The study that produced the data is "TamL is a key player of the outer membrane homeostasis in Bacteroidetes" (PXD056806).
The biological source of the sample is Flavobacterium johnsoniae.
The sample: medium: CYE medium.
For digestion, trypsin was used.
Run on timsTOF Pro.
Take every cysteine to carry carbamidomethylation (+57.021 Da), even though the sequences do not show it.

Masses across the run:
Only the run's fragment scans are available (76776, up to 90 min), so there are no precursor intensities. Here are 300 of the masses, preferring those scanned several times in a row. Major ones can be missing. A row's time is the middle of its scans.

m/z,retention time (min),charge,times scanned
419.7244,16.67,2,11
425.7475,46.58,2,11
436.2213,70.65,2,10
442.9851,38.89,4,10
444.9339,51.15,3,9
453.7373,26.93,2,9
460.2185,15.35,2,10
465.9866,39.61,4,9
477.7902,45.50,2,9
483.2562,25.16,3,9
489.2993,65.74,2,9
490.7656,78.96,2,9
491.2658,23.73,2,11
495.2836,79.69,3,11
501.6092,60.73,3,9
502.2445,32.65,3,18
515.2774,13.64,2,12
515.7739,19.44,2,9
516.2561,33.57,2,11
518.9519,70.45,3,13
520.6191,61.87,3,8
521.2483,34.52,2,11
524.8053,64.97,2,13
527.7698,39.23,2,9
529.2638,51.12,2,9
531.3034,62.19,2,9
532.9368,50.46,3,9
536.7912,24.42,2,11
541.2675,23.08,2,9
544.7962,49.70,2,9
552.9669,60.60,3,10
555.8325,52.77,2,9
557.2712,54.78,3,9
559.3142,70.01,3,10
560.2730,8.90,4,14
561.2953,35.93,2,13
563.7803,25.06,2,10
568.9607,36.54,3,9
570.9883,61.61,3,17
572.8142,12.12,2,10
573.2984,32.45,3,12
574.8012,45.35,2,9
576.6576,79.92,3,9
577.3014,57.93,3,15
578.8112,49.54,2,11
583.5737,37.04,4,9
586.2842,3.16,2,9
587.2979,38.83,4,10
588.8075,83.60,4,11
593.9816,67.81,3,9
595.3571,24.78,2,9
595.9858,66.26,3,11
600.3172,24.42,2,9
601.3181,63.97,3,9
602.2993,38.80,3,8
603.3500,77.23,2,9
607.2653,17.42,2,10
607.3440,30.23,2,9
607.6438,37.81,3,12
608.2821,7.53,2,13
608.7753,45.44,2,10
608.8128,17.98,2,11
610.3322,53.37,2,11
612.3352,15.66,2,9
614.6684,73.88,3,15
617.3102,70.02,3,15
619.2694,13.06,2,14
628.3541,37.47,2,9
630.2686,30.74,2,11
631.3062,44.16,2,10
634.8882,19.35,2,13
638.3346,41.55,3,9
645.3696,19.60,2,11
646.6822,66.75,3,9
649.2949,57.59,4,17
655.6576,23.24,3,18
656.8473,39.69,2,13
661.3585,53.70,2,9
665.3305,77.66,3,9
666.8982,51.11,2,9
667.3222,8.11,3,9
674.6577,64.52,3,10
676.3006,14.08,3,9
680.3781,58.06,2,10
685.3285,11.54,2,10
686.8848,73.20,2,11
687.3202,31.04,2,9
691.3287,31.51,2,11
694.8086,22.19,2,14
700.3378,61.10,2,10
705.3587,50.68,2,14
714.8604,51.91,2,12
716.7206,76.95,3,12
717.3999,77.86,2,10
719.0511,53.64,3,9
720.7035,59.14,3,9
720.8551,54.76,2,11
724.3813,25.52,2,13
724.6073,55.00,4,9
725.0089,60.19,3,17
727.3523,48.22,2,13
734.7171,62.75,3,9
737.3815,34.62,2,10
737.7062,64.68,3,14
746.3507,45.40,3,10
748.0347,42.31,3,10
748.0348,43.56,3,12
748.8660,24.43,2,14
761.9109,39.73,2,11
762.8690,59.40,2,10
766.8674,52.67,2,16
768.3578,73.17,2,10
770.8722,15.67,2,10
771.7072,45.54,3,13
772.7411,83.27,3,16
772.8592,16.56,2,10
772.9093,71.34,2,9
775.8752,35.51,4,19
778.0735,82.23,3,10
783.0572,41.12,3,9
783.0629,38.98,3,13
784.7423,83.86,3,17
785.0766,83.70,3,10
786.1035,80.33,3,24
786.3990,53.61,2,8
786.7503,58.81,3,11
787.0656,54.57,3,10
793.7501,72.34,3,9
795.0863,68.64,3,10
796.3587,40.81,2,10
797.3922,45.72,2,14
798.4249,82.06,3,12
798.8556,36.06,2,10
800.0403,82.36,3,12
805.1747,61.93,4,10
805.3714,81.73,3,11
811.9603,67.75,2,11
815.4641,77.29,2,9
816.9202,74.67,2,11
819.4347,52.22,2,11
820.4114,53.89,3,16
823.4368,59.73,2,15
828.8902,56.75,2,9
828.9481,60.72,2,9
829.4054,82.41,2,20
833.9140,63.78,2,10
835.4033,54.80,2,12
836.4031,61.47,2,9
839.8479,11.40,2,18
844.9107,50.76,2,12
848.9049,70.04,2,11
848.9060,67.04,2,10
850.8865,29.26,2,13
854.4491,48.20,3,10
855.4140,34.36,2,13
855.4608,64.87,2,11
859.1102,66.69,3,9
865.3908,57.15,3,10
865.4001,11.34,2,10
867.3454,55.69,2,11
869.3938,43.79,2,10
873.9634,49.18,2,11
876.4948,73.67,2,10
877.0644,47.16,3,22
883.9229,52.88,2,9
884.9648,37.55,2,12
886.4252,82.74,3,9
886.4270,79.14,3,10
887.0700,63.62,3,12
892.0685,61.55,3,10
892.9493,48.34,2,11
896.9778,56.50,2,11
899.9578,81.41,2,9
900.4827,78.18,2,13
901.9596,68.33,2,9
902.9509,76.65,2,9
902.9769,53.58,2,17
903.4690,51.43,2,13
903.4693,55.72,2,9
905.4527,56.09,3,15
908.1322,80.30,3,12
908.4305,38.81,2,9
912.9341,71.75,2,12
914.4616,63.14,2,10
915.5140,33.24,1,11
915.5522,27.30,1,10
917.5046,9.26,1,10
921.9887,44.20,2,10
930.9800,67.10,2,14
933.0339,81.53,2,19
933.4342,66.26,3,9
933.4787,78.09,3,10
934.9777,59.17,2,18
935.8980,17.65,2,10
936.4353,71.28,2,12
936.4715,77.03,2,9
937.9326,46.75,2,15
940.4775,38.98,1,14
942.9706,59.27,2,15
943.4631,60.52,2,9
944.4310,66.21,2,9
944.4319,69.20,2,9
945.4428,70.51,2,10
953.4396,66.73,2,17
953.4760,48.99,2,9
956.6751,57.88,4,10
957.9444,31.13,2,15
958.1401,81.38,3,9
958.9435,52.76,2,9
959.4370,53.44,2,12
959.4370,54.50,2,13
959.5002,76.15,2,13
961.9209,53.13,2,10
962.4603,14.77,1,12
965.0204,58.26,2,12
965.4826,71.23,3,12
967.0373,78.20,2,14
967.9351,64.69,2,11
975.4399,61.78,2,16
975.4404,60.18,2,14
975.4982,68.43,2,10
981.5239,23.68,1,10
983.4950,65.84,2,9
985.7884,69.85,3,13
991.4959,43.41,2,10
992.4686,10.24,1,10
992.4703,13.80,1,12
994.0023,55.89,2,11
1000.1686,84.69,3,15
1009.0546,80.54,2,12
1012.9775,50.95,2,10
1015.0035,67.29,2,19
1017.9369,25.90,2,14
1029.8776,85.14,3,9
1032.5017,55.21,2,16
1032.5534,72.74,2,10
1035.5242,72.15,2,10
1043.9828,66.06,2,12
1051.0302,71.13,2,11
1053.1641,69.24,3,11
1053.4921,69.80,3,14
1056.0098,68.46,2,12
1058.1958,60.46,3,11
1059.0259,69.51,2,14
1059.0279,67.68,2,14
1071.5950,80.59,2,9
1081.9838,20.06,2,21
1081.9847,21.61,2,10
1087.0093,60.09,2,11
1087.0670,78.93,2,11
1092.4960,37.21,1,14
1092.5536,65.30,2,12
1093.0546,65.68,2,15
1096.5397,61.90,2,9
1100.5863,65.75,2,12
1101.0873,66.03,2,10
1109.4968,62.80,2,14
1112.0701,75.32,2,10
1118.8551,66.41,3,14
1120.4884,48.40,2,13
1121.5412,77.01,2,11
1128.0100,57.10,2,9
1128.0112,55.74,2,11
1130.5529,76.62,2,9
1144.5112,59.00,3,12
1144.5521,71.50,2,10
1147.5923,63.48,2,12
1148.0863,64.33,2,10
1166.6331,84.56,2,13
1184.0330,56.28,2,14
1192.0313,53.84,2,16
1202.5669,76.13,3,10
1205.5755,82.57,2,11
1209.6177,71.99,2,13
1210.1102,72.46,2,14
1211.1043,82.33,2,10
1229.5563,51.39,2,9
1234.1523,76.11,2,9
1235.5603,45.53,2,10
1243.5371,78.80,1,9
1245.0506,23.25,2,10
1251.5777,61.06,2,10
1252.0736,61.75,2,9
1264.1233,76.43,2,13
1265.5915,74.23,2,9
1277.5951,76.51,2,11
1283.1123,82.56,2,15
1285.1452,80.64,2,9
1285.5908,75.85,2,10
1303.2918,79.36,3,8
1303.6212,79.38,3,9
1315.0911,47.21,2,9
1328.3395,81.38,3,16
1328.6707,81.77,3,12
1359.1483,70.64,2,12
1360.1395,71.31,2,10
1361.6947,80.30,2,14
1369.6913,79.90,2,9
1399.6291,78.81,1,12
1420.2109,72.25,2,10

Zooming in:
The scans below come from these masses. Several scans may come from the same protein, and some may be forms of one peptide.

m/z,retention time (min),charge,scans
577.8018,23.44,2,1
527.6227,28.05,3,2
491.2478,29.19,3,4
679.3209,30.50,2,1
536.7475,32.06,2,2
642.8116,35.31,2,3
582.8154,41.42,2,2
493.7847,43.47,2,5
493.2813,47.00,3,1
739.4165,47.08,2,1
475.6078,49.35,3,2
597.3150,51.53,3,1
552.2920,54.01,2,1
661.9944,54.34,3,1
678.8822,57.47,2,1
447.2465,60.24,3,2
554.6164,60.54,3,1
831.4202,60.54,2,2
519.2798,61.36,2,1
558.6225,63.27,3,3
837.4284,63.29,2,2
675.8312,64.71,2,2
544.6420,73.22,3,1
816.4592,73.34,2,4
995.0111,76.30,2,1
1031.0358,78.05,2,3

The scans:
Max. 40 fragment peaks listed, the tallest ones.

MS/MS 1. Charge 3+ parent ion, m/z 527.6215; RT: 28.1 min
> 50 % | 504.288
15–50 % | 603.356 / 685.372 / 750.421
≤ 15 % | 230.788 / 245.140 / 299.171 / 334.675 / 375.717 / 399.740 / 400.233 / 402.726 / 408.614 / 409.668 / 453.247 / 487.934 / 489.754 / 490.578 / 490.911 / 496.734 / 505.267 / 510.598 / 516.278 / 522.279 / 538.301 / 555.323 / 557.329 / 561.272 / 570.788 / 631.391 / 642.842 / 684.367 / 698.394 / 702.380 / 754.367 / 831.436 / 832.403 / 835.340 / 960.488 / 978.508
Ion assignments: 504.288 y4, 603.356 y5, 750.421 y6, 375.717 y6++, 698.394 y11++, 299.171 b3, 555.323 b5, 684.367 b6, 831.436 b7, 978.508 b8, 489.754 b8++, 400.233 y3-NH3, 538.301 b5-NH3, 960.488 b8-H2O
First choice: GQIKQEFFVSNKR (prob. 99%)
Source protein: RND efflux system, outer membrane lipoprotein, NodT family (Fjoh_3240, A5FEW1)

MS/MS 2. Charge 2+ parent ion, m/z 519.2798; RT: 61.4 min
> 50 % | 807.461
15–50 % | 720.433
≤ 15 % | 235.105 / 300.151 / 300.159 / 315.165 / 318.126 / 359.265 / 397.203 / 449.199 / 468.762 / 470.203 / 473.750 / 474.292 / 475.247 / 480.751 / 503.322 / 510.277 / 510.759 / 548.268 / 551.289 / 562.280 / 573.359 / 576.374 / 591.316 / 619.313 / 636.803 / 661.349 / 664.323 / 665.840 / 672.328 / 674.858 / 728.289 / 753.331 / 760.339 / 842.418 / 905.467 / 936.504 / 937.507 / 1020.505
Ion assignments: 359.265 y3, 474.292 y4, 573.359 y5, 720.433 y6, 807.461 y7, 936.504 y8, 468.762 y8++, 318.126 b3, 510.277 parent-H2O++, 510.759 parent-NH3++, 235.105 int(SF), 449.199 int(SFVD)
First choice: TESFVDVLK (prob. 99%)
Source protein: RND efflux system, outer membrane lipoprotein, NodT family (Fjoh_3240, A5FEW1)

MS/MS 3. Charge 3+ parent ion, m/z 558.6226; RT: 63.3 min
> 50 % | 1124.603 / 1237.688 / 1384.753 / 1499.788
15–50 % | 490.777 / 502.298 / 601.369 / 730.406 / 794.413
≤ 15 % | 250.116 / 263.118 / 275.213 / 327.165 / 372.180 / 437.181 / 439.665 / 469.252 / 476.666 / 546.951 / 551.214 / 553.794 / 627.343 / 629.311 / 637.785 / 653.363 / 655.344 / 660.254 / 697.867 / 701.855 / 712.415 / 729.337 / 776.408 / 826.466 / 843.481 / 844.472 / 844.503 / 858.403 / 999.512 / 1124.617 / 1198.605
Ion assignments: 502.298 y4, 601.369 y5, 730.406 y6, 843.481 y7, 490.777 y8++, 1124.603 y10, 1237.688 y11, 1384.753 y12, 1499.788 y13, 826.466 y7-NH3, 553.794 y10-H2O++
First choice: SSDFLSGHLEVLNQK (prob. 99%)
Source protein: RND efflux system, outer membrane lipoprotein, NodT family (Fjoh_3240, A5FEW1)

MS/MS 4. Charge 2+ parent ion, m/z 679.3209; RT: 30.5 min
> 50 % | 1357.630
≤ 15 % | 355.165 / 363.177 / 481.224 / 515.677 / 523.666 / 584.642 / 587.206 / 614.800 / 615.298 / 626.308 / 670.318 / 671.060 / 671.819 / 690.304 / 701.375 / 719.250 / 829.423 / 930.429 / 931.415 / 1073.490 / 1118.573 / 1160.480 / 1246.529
Ion assignments: 363.177 y3, 614.800 y10++, 670.318 parent-H2O++, 1357.630 parent, 615.298 y10++ isotope
First choice: ERFFASQEGMR (prob. 60%)
Source protein: RND efflux system, outer membrane lipoprotein, NodT family (Fjoh_3240, A5FEW1), if the peptide is right

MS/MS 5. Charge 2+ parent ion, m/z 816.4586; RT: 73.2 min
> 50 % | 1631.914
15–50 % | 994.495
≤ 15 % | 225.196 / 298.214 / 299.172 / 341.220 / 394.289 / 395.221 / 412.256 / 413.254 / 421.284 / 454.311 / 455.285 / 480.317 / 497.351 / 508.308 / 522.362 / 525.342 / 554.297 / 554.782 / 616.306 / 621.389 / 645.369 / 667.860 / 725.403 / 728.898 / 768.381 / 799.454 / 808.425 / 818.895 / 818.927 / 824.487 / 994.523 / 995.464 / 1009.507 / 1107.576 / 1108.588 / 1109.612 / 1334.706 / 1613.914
Ion assignments: 645.369 y6, 808.425 y7, 994.495 y9, 1107.576 y10, 554.297 y10++, 1334.706 y12, 667.860 y12++, 298.214 b3, 412.256 b4, 525.342 b5, 824.487 b8, 395.221 b4-NH3, 508.308 b5-NH3, 621.389 b6-NH3, 1631.914 parent, 341.220 int(LLN), 1108.588 y10 isotope
First choice: ALLNLLGEYGGKIDR (prob. 90%)
Source protein: RND efflux system, outer membrane lipoprotein, NodT family (Fjoh_3240, A5FEW1)

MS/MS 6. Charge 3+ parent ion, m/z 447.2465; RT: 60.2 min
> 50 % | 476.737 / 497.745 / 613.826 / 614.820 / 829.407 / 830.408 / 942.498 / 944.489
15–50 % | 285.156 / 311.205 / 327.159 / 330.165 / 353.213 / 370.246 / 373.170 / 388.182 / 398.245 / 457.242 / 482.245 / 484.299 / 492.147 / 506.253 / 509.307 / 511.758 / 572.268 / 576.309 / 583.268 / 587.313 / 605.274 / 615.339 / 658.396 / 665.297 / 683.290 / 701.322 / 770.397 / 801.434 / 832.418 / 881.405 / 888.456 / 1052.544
Ion assignments: 457.242 y3, 572.268 y4, 701.322 y5, 829.407 y6, 942.498 y7, 613.826 y10++, 398.245 b4, 683.290 y5-H2O, 576.309 y9-H2O++, 311.205 b6-H2O++, 370.246 a4, 285.156 int(GLN), 373.170 int(KED)
First choice: LGLNIKEDYFK (prob. 98%)
Source protein: Response regulator receiver domain-containing protein (SAMN05444388_11078, A0A1M5SPD1)

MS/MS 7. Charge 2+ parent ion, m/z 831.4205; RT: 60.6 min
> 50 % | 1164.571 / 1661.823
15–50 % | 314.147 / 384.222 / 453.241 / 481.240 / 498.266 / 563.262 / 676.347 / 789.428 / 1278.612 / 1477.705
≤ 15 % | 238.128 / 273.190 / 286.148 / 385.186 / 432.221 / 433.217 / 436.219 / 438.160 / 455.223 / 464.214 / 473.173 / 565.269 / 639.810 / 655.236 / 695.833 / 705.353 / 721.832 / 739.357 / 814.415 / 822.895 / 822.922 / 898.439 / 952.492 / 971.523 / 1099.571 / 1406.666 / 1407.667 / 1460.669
Ion assignments: 432.221 y3, 563.262 y4, 676.347 y5, 789.428 y6, 952.492 y7, 1164.571 y9, 1278.612 y10, 639.810 y10++, 1406.666 y11, 1477.705 y12, 739.357 y12++, 384.222 b4, 498.266 b5, 1099.571 b10, 286.148 y2-H2O, 1460.669 y12-NH3, 481.240 b5-NH3, 1661.823 parent, 314.147 int(AQN)
First choice: AIAQNPDYLIMQER (prob. 99%)
Source protein: RND efflux system, outer membrane lipoprotein, NodT family (Fjoh_3240, A5FEW1)

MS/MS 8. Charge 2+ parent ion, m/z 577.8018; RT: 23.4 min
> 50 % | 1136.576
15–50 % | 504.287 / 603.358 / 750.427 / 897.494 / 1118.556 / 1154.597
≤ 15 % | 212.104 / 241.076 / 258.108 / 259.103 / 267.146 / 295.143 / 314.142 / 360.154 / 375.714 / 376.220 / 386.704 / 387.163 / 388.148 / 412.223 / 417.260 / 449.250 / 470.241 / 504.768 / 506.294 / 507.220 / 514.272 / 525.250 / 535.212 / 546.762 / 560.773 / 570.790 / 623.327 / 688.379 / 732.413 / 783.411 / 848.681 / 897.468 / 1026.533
Relative to scan 1, this peptide measures about 426.25 Da lighter. Recurring here: that scan's y4, y5, y6 and y6++. Moved by the same mass: scan 1's b6 to 258.108 (b2 here).
Ion assignments: 417.260 y3, 504.287 y4, 603.358 y5, 750.427 y6, 375.714 y6++, 897.494 y7, 449.250 y7++, 1026.533 y8, 258.108 b2, 732.413 y6-H2O, 504.768 y8-H2O++, 387.163 b3-H2O, 388.148 b3-NH3, 535.212 b4-NH3, 1154.597 parent
First choice: QEFFVSNKR (prob. 99%)
Source protein: RND efflux system, outer membrane lipoprotein, NodT family (Fjoh_3240, A5FEW1)

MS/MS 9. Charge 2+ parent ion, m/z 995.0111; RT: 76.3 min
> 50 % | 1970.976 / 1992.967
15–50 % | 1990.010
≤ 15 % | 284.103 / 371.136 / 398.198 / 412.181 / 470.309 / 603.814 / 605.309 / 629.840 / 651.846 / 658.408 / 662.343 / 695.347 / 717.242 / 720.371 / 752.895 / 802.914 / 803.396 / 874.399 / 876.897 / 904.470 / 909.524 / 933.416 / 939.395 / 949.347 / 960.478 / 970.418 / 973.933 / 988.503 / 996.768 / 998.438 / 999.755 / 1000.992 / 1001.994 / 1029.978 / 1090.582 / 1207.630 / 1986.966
Ion assignments: 1090.582 y9
First choice: LENINDQAMIEILESQK picked at isotope +1 (prob. 55%)
Source protein: a variant or close relative of Response regulator receiver domain-containing protein (SAMN05444388_11078, A0A1M5SPD1), if the peptide is right

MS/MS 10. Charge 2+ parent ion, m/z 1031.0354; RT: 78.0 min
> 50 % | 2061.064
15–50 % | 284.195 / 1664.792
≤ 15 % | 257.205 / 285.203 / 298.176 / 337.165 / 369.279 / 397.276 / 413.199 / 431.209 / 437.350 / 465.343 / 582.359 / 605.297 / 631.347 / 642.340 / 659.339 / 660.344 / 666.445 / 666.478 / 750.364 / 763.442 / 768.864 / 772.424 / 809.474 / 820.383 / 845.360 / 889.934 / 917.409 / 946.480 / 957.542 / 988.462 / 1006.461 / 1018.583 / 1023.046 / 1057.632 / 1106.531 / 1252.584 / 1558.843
Ion assignments: 605.297 y5, 820.383 y8, 1006.461 y10, 1252.584 y12, 1664.792 y16, 284.195 b3, 397.276 b4, 809.474 b8, 917.409 y9-H2O, 988.462 y10-H2O, 298.176 int(LPS), 413.199 int(PSLD), 659.339 int(PSLDFV)
First choice: LGLLPSLDFVADASGTHYGK (prob. 90%)
Source protein: RND efflux system, outer membrane lipoprotein, NodT family (Fjoh_3240, A5FEW1)

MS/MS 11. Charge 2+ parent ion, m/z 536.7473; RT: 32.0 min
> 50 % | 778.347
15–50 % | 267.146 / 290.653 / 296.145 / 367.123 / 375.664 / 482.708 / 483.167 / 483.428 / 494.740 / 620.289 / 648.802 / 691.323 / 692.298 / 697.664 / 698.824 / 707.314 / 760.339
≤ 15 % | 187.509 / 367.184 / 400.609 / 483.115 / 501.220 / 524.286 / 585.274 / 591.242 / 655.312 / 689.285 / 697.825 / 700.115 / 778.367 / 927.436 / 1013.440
Ion assignments: 620.289 y5, 707.314 y6, 778.347 y7, 760.339 y7-H2O, 692.298 b6-H2O, 267.146 a2
First choice: FFASQEGMR (prob. 90%)
Source protein: RND efflux system, outer membrane lipoprotein, NodT family (Fjoh_3240, A5FEW1)

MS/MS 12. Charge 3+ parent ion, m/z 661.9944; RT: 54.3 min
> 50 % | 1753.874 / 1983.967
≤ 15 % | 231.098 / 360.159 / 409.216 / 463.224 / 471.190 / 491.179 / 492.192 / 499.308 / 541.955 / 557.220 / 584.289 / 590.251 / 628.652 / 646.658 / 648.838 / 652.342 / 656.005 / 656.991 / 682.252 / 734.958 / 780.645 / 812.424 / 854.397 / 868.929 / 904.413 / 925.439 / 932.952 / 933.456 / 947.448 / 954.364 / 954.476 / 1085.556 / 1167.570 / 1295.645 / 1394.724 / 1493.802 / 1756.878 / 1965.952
Ion assignments: 409.216 y3, 652.342 y5, 854.397 y7, 925.439 y8, 463.224 y8++, 1167.570 y10, 584.289 y10++, 1295.645 y11, 1394.724 y12, 1493.802 y13, 1753.874 y15, 231.098 b2, 491.179 b4, 590.251 b5, 868.929 y15-NH3++, 932.952 y16-H2O++, 933.456 y16-NH3++, 1983.967 parent, 360.159 int(MEV)
First choice: TEMEVVKELASDDKAYR (prob. 99%)
Source protein: Response regulator receiver domain-containing protein (SAMN05444388_11078, A0A1M5SPD1)

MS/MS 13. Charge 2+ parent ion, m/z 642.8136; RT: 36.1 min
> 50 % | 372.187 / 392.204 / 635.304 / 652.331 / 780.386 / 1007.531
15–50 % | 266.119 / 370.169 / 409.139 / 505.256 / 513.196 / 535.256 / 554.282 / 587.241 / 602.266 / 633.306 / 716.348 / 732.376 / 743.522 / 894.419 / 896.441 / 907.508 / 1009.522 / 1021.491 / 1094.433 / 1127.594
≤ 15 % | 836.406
Ion assignments: 652.331 y5, 780.386 y6, 894.419 y7, 1007.531 y8, 633.306 b5, 732.376 b6, 372.187 y3-H2O, 535.256 y4-H2O, 635.304 y5-NH3
First choice: YNINQVYENK (prob. 99%)
Source protein: Ribosomal RNA small subunit methyltransferase A (rsmA, A5FLP4)

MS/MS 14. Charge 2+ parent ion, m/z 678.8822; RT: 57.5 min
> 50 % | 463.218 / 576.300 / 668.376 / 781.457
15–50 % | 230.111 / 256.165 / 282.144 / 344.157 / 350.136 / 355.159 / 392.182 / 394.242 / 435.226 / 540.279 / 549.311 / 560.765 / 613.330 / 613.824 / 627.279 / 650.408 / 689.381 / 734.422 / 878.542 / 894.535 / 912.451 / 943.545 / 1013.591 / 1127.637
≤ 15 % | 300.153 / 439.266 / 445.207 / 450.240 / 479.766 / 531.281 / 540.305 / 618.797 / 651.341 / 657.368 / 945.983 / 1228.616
Ion assignments: 230.111 y2, 344.157 y3, 540.279 y5, 668.376 y6, 781.457 y7, 894.535 y8, 300.153 b3, 463.218 b4, 576.300 b5, 689.381 b6, 1013.591 b9, 1127.637 b10, 651.341 y6-NH3, 439.266 y8-NH3++, 613.330 y11-H2O++, 613.824 y11-NH3++, 282.144 b3-H2O, 445.207 b4-H2O, 392.182 int(DYL)
First choice: IADYLIKPVNPN (prob. 99%)
Source protein: Response regulator receiver domain-containing protein (SAMN05444388_11078, A0A1M5SPD1)

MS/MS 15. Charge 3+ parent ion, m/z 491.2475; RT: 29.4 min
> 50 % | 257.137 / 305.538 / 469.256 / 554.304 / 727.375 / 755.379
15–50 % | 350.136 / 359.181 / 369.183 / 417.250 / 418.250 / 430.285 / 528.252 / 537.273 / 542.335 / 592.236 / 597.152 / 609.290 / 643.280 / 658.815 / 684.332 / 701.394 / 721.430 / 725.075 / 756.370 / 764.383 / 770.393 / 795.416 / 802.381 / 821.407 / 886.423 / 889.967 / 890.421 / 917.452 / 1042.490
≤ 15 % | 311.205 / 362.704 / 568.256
Ion assignments: 417.250 y3, 554.304 y4, 359.181 y5++, 917.452 y7, 369.183 b3, 684.332 b6, 755.379 b7, 528.252 b9++, 770.393 y6-H2O, 537.273 b5-H2O, 727.375 a7
First choice: RPDVSEAYHELR (prob. 99%)
Source protein: RND efflux system, outer membrane lipoprotein, NodT family (Fjoh_3240, A5FEW1)

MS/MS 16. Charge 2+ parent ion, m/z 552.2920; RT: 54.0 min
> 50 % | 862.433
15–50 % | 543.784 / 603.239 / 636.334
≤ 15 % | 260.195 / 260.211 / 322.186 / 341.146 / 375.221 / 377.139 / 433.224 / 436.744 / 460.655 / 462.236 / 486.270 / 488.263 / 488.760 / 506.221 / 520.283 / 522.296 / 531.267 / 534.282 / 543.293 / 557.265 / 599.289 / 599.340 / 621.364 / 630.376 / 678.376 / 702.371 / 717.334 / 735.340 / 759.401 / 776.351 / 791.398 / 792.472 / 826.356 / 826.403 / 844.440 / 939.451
Ion assignments: 260.195 y2, 375.221 y3, 522.296 y4, 636.334 y5, 862.433 y7, 488.263 y8++, 939.451 b8-H2O, 543.293 parent-H2O++, 543.784 parent-NH3++, 341.146 int(PEN), 603.239 int(PENFD), 488.760 y8++ isotope
First choice: QLPENFDLK (prob. 99%)
Source protein: RND efflux system, outer membrane lipoprotein, NodT family (Fjoh_3240, A5FEW1)

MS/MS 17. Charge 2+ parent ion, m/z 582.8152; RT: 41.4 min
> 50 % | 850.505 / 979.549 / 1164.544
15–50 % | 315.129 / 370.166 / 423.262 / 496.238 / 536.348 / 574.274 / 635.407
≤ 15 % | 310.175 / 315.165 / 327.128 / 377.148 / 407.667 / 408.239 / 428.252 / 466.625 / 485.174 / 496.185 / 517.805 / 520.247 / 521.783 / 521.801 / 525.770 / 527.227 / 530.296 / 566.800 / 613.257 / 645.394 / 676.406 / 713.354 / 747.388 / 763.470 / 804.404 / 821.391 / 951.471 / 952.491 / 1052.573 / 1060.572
Ion assignments: 310.175 y2, 423.262 y3, 536.348 y4, 635.407 y5, 763.470 y6, 850.505 y7, 979.549 y8, 315.129 b3, 315.165 int(SQV), 428.252 int(SQVL)
First choice: NAESQVLLYK (prob. 99%)
Source protein: RND efflux system, outer membrane lipoprotein, NodT family (Fjoh_3240, A5FEW1)

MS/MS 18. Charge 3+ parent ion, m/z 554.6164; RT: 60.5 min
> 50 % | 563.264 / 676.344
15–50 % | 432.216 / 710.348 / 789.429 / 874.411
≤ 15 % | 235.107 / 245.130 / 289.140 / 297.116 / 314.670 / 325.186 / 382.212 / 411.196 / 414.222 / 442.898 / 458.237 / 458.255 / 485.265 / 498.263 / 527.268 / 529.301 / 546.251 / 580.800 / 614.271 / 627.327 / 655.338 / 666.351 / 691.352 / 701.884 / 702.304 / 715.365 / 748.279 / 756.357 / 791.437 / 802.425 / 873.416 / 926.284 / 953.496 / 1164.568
Same neutral mass as scan 7, at another charge and at about the same time. The peaks in common include scan 7's b5, y3, y4, y5, y6 and y9.
Ion assignments: 432.216 y3, 563.264 y4, 676.344 y5, 789.429 y6, 1164.568 y9, 498.263 b5, 710.348 b7, 873.416 b8, 245.130 int(IM), 411.196 int(AQNP)
First choice: AIAQNPDYLIMQER (prob. 90%)
Source protein: RND efflux system, outer membrane lipoprotein, NodT family (Fjoh_3240, A5FEW1)

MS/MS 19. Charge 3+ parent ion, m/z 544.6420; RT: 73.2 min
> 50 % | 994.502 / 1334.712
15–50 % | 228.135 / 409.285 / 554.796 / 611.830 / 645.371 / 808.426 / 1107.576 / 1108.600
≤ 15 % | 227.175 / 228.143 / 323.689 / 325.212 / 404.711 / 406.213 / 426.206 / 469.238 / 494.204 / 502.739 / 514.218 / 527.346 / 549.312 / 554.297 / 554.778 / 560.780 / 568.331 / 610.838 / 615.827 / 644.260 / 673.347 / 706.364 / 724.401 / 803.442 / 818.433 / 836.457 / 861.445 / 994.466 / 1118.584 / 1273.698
The same neutral mass as scan 5, in a different charge state and at about the same time. Recurring here: that scan's y6, y7, y9, y10, y10++ and y12.
Ion assignments: 645.371 y6, 808.426 y7, 469.238 y8++, 994.502 y9, 1107.576 y10, 554.297 y10++, 610.838 y11++, 1334.712 y12, 724.401 y13++, 227.175 int(LL), 228.135 int(LN), 406.213 int(YGGK)
First choice: ALLNLLGEYGGKIDR (prob. 99%)
Source protein: RND efflux system, outer membrane lipoprotein, NodT family (Fjoh_3240, A5FEW1)

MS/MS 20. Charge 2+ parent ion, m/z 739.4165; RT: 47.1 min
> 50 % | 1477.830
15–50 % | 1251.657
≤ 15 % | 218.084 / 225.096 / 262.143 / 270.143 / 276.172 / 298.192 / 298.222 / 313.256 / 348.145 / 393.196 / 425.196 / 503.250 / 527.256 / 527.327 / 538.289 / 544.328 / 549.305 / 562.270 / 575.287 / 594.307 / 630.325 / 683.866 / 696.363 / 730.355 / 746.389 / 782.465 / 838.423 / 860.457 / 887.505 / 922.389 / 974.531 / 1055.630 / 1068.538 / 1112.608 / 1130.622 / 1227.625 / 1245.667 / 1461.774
Ion assignments: 262.143 y2, 425.196 y3, 538.289 y4, 696.363 y6, 1251.657 y11, 782.465 b7, 527.327 b10++, 1477.830 parent
First choice: LIALDKQASIYDK (prob. 90%)
Source protein: RND efflux system, outer membrane lipoprotein, NodT family (Fjoh_3240, A5FEW1)

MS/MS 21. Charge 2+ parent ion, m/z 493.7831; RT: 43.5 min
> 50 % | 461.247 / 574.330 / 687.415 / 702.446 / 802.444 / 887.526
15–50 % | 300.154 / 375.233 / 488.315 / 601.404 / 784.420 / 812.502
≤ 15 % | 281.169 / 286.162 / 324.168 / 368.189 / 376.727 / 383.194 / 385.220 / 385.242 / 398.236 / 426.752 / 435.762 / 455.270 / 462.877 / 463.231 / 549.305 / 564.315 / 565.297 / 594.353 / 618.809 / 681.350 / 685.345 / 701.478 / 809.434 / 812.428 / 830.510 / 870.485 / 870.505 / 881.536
Ion assignments: 461.247 y4, 574.330 y5, 687.415 y6, 802.444 y7, 300.154 b3, 385.242 int(IISA)
First choice: ALDIISAQR (prob. 99%)
Source protein: RND efflux system, outer membrane lipoprotein, NodT family (Fjoh_3240, A5FEW1)
Apparently also in the isolation window: VGQTLLTVR [z=2] - 375.233 y3, 601.404 y5, 702.446 y6, 830.510 y7, 887.526 y8

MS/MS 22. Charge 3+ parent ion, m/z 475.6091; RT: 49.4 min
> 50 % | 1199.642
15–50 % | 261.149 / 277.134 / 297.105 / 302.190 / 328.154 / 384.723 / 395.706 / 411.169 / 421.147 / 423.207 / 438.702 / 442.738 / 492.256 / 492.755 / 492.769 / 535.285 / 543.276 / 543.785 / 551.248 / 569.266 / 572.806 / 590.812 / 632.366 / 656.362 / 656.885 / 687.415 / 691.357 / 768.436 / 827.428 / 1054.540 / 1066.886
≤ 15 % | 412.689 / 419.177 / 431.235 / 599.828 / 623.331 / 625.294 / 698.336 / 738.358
Ion assignments: 768.436 y7, 384.723 y7++, 492.755 y9++, 543.276 y10++, 599.828 y11++, 656.362 y12++, 590.812 y11-H2O++
First choice: LILTTDHGTINVK (prob. 90%)
Source protein: Response regulator receiver domain-containing protein (SAMN05444388_11078, A0A1M5SPD1)

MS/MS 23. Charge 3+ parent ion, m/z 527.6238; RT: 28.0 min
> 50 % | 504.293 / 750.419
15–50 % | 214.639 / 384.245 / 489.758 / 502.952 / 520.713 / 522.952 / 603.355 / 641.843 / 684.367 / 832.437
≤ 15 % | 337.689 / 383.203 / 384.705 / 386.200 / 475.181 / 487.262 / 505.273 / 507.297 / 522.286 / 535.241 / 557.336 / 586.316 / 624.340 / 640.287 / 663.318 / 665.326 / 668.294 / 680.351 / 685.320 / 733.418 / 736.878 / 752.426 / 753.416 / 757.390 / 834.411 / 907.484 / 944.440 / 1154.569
The same precursor as scan 1 and at about the same time. Recurring here: that scan's b6, b8++, y4, y5 and y6.
Ion assignments: 504.293 y4, 603.355 y5, 750.419 y6, 641.843 y10++, 684.367 b6, 489.758 b8++, 487.262 y4-NH3, 753.416 y12-H2O++, 386.200 int(KQE)
First choice: GQIKQEFFVSNKR (prob. 90%)
Source protein: RND efflux system, outer membrane lipoprotein, NodT family (Fjoh_3240, A5FEW1)

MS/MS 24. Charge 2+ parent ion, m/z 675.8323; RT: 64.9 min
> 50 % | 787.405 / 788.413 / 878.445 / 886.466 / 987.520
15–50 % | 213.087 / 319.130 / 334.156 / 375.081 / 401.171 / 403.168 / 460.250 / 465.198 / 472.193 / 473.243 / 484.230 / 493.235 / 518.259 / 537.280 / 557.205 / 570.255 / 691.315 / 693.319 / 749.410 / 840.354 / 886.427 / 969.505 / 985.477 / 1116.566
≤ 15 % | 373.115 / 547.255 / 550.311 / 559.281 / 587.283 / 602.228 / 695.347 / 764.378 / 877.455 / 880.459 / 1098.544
Ion assignments: 473.243 y3, 587.283 y4, 787.405 y6, 886.466 y7, 987.520 y8, 1116.566 y9, 465.198 b4, 764.378 b7, 570.255 y4-NH3, 969.505 y8-H2O, 1098.544 y9-H2O
First choice: SFETVISNYYK (prob. 99%)
Source protein: Response regulator receiver domain-containing protein (SAMN05444388_11078, A0A1M5SPD1)

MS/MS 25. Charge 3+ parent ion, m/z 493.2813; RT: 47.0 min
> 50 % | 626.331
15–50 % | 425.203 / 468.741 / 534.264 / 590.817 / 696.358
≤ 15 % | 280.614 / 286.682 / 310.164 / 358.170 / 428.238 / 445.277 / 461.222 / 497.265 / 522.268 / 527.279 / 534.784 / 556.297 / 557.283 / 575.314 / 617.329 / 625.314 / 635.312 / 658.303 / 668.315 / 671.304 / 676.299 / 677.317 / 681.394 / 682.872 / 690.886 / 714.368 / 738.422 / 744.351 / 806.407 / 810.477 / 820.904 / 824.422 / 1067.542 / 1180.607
Ion assignments: 425.203 y3, 625.314 y5, 696.358 y6, 824.422 y7, 1067.542 y9, 534.264 y9++, 1180.607 y10, 590.817 y10++, 626.331 y11++, 682.872 y12++, 806.407 y7-H2O, 617.329 y11-H2O++
First choice: LIALDKQASIYDK (prob. 99%)
Source protein: RND efflux system, outer membrane lipoprotein, NodT family (Fjoh_3240, A5FEW1)

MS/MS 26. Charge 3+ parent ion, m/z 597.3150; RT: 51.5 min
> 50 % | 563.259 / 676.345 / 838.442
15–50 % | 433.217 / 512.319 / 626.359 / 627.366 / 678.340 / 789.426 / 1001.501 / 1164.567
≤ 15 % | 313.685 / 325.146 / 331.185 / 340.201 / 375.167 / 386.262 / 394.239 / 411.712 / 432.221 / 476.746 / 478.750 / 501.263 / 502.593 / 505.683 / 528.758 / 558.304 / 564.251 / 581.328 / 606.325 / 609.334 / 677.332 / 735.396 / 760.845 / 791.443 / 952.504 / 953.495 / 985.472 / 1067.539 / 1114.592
Relative to scan 18, this peptide measures about 128.10 Da heavier. The peaks in common include scan 18's y3, y4, y5, y6 and y9. Moved by the same mass: scan 18's b5 to 626.359 (b6 here), b7 to 838.442 (b8 here), b8 to 1001.501 (b9 here).
Ion assignments: 432.221 y3, 563.259 y4, 676.345 y5, 789.426 y6, 952.504 y7, 476.746 y7++, 1067.539 y8, 1164.567 y9, 512.319 b5, 626.359 b6, 313.685 b6++, 838.442 b8, 1001.501 b9, 501.263 b9++, 1114.592 b10, 609.334 b6-NH3
First choice: KAIAQNPDYLIMQER (prob. 99%)
Source protein: RND efflux system, outer membrane lipoprotein, NodT family (Fjoh_3240, A5FEW1)

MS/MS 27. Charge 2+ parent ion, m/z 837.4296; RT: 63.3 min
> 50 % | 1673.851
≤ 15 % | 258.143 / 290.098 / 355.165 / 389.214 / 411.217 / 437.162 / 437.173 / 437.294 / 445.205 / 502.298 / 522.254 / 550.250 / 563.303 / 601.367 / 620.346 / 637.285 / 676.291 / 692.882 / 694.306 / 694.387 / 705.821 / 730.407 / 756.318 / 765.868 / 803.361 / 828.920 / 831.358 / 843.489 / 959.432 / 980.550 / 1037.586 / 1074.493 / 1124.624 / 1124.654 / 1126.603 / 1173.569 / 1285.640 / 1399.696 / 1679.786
Same neutral mass as scan 3, at another charge and at about the same time. The peaks in common include that scan's y4, y5, y6 and y7.
Ion assignments: 389.214 y3, 502.298 y4, 601.367 y5, 730.407 y6, 843.489 y7, 980.550 y8, 1037.586 y9, 692.882 y12++, 290.098 b3, 437.162 b4, 550.250 b5, 637.285 b6, 694.306 b7, 831.358 b8, 1285.640 b12, 1399.696 b13, 258.143 y2-NH3, 676.291 b7-H2O, 522.254 a5, 828.920 parent-NH3++, 1673.851 parent
First choice: SSDFLSGHLEVLNQK (prob. 99%)
Source protein: RND efflux system, outer membrane lipoprotein, NodT family (Fjoh_3240, A5FEW1)

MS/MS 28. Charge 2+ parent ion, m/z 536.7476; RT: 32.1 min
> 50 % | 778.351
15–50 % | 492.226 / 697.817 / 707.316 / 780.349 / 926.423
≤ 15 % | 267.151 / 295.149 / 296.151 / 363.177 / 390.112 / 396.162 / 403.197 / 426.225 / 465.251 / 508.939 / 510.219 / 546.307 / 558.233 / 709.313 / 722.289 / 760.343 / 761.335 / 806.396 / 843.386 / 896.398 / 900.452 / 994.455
Ion assignments: 363.177 y3, 492.226 y4, 707.316 y6, 778.351 y7, 295.149 b2, 760.343 y7-H2O, 761.335 y7-NH3, 267.151 a2
First choice: FFASQEGMR (prob. 99%)
Source protein: RND efflux system, outer membrane lipoprotein, NodT family (Fjoh_3240, A5FEW1)

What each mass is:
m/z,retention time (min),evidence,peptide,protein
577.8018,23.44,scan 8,QEFFVSNKR,"RND efflux system, outer membrane lipoprotein, NodT family (A5FEW1)"
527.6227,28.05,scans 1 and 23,GQIKQEFFVSNKR,"RND efflux system, outer membrane lipoprotein, NodT family (A5FEW1)"
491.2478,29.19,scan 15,RPDVSEAYHELR,"RND efflux system, outer membrane lipoprotein, NodT family (A5FEW1)"
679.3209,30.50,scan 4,ERFFASQEGMR (uncertain),"RND efflux system, outer membrane lipoprotein, NodT family (A5FEW1), if the peptide is right"
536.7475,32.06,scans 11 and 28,FFASQEGMR,"RND efflux system, outer membrane lipoprotein, NodT family (A5FEW1)"
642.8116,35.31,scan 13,YNINQVYENK,rsmA
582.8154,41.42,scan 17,NAESQVLLYK,"RND efflux system, outer membrane lipoprotein, NodT family (A5FEW1)"
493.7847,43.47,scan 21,ALDIISAQR,"RND efflux system, outer membrane lipoprotein, NodT family (A5FEW1)"
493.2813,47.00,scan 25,LIALDKQASIYDK,"RND efflux system, outer membrane lipoprotein, NodT family (A5FEW1)"
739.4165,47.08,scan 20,LIALDKQASIYDK,"RND efflux system, outer membrane lipoprotein, NodT family (A5FEW1)"
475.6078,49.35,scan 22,LILTTDHGTINVK,Response regulator receiver domain-containing protein (A0A1M5SPD1)
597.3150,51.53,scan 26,KAIAQNPDYLIMQER,"RND efflux system, outer membrane lipoprotein, NodT family (A5FEW1)"
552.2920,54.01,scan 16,QLPENFDLK,"RND efflux system, outer membrane lipoprotein, NodT family (A5FEW1)"
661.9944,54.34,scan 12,TEMEVVKELASDDKAYR,Response regulator receiver domain-containing protein (A0A1M5SPD1)
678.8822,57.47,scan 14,IADYLIKPVNPN,Response regulator receiver domain-containing protein (A0A1M5SPD1)
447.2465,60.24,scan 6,LGLNIKEDYFK,Response regulator receiver domain-containing protein (A0A1M5SPD1)
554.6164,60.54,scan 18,AIAQNPDYLIMQER,"RND efflux system, outer membrane lipoprotein, NodT family (A5FEW1)"
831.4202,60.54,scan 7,AIAQNPDYLIMQER,"RND efflux system, outer membrane lipoprotein, NodT family (A5FEW1)"
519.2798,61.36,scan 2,TESFVDVLK,"RND efflux system, outer membrane lipoprotein, NodT family (A5FEW1)"
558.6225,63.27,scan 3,SSDFLSGHLEVLNQK,"RND efflux system, outer membrane lipoprotein, NodT family (A5FEW1)"
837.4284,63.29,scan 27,SSDFLSGHLEVLNQK,"RND efflux system, outer membrane lipoprotein, NodT family (A5FEW1)"
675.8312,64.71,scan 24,SFETVISNYYK,Response regulator receiver domain-containing protein (A0A1M5SPD1)
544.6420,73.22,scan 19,ALLNLLGEYGGKIDR,"RND efflux system, outer membrane lipoprotein, NodT family (A5FEW1)"
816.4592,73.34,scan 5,ALLNLLGEYGGKIDR,"RND efflux system, outer membrane lipoprotein, NodT family (A5FEW1)"
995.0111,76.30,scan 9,LENINDQAMIEILESQK picked at isotope +1 (uncertain),"a variant or close relative of Response regulator receiver domain-containing protein (A0A1M5SPD1), if the peptide is right"
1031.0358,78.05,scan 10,LGLLPSLDFVADASGTHYGK,"RND efflux system, outer membrane lipoprotein, NodT family (A5FEW1)"

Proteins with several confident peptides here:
- Scans 1, 2, 3, 5, 7, 8, 10, 11, 15, 16, 17, 18, 19, 20, 21, 23, 25, 26, 27 and 28: 14 peptides of RND efflux system, outer membrane lipoprotein, NodT family (Fjoh_3240, A5FEW1). These scans cover residues 33-41, 72-86, 99-118, 176-184, 201-213, 221-229, 266-295, 305-316, 371-383, 409-417 and 468-477 of its 484 residues. Scan 4 may belong here too.
- Scans 6, 12, 14, 22 and 24: 5 peptides of Response regulator receiver domain-containing protein (SAMN05444388_11078, A0A1M5SPD1). These scans cover residues 98-109, 246-256, 319-329, 367-383 and 409-421 of its 517 residues. Scan 9 may belong here too.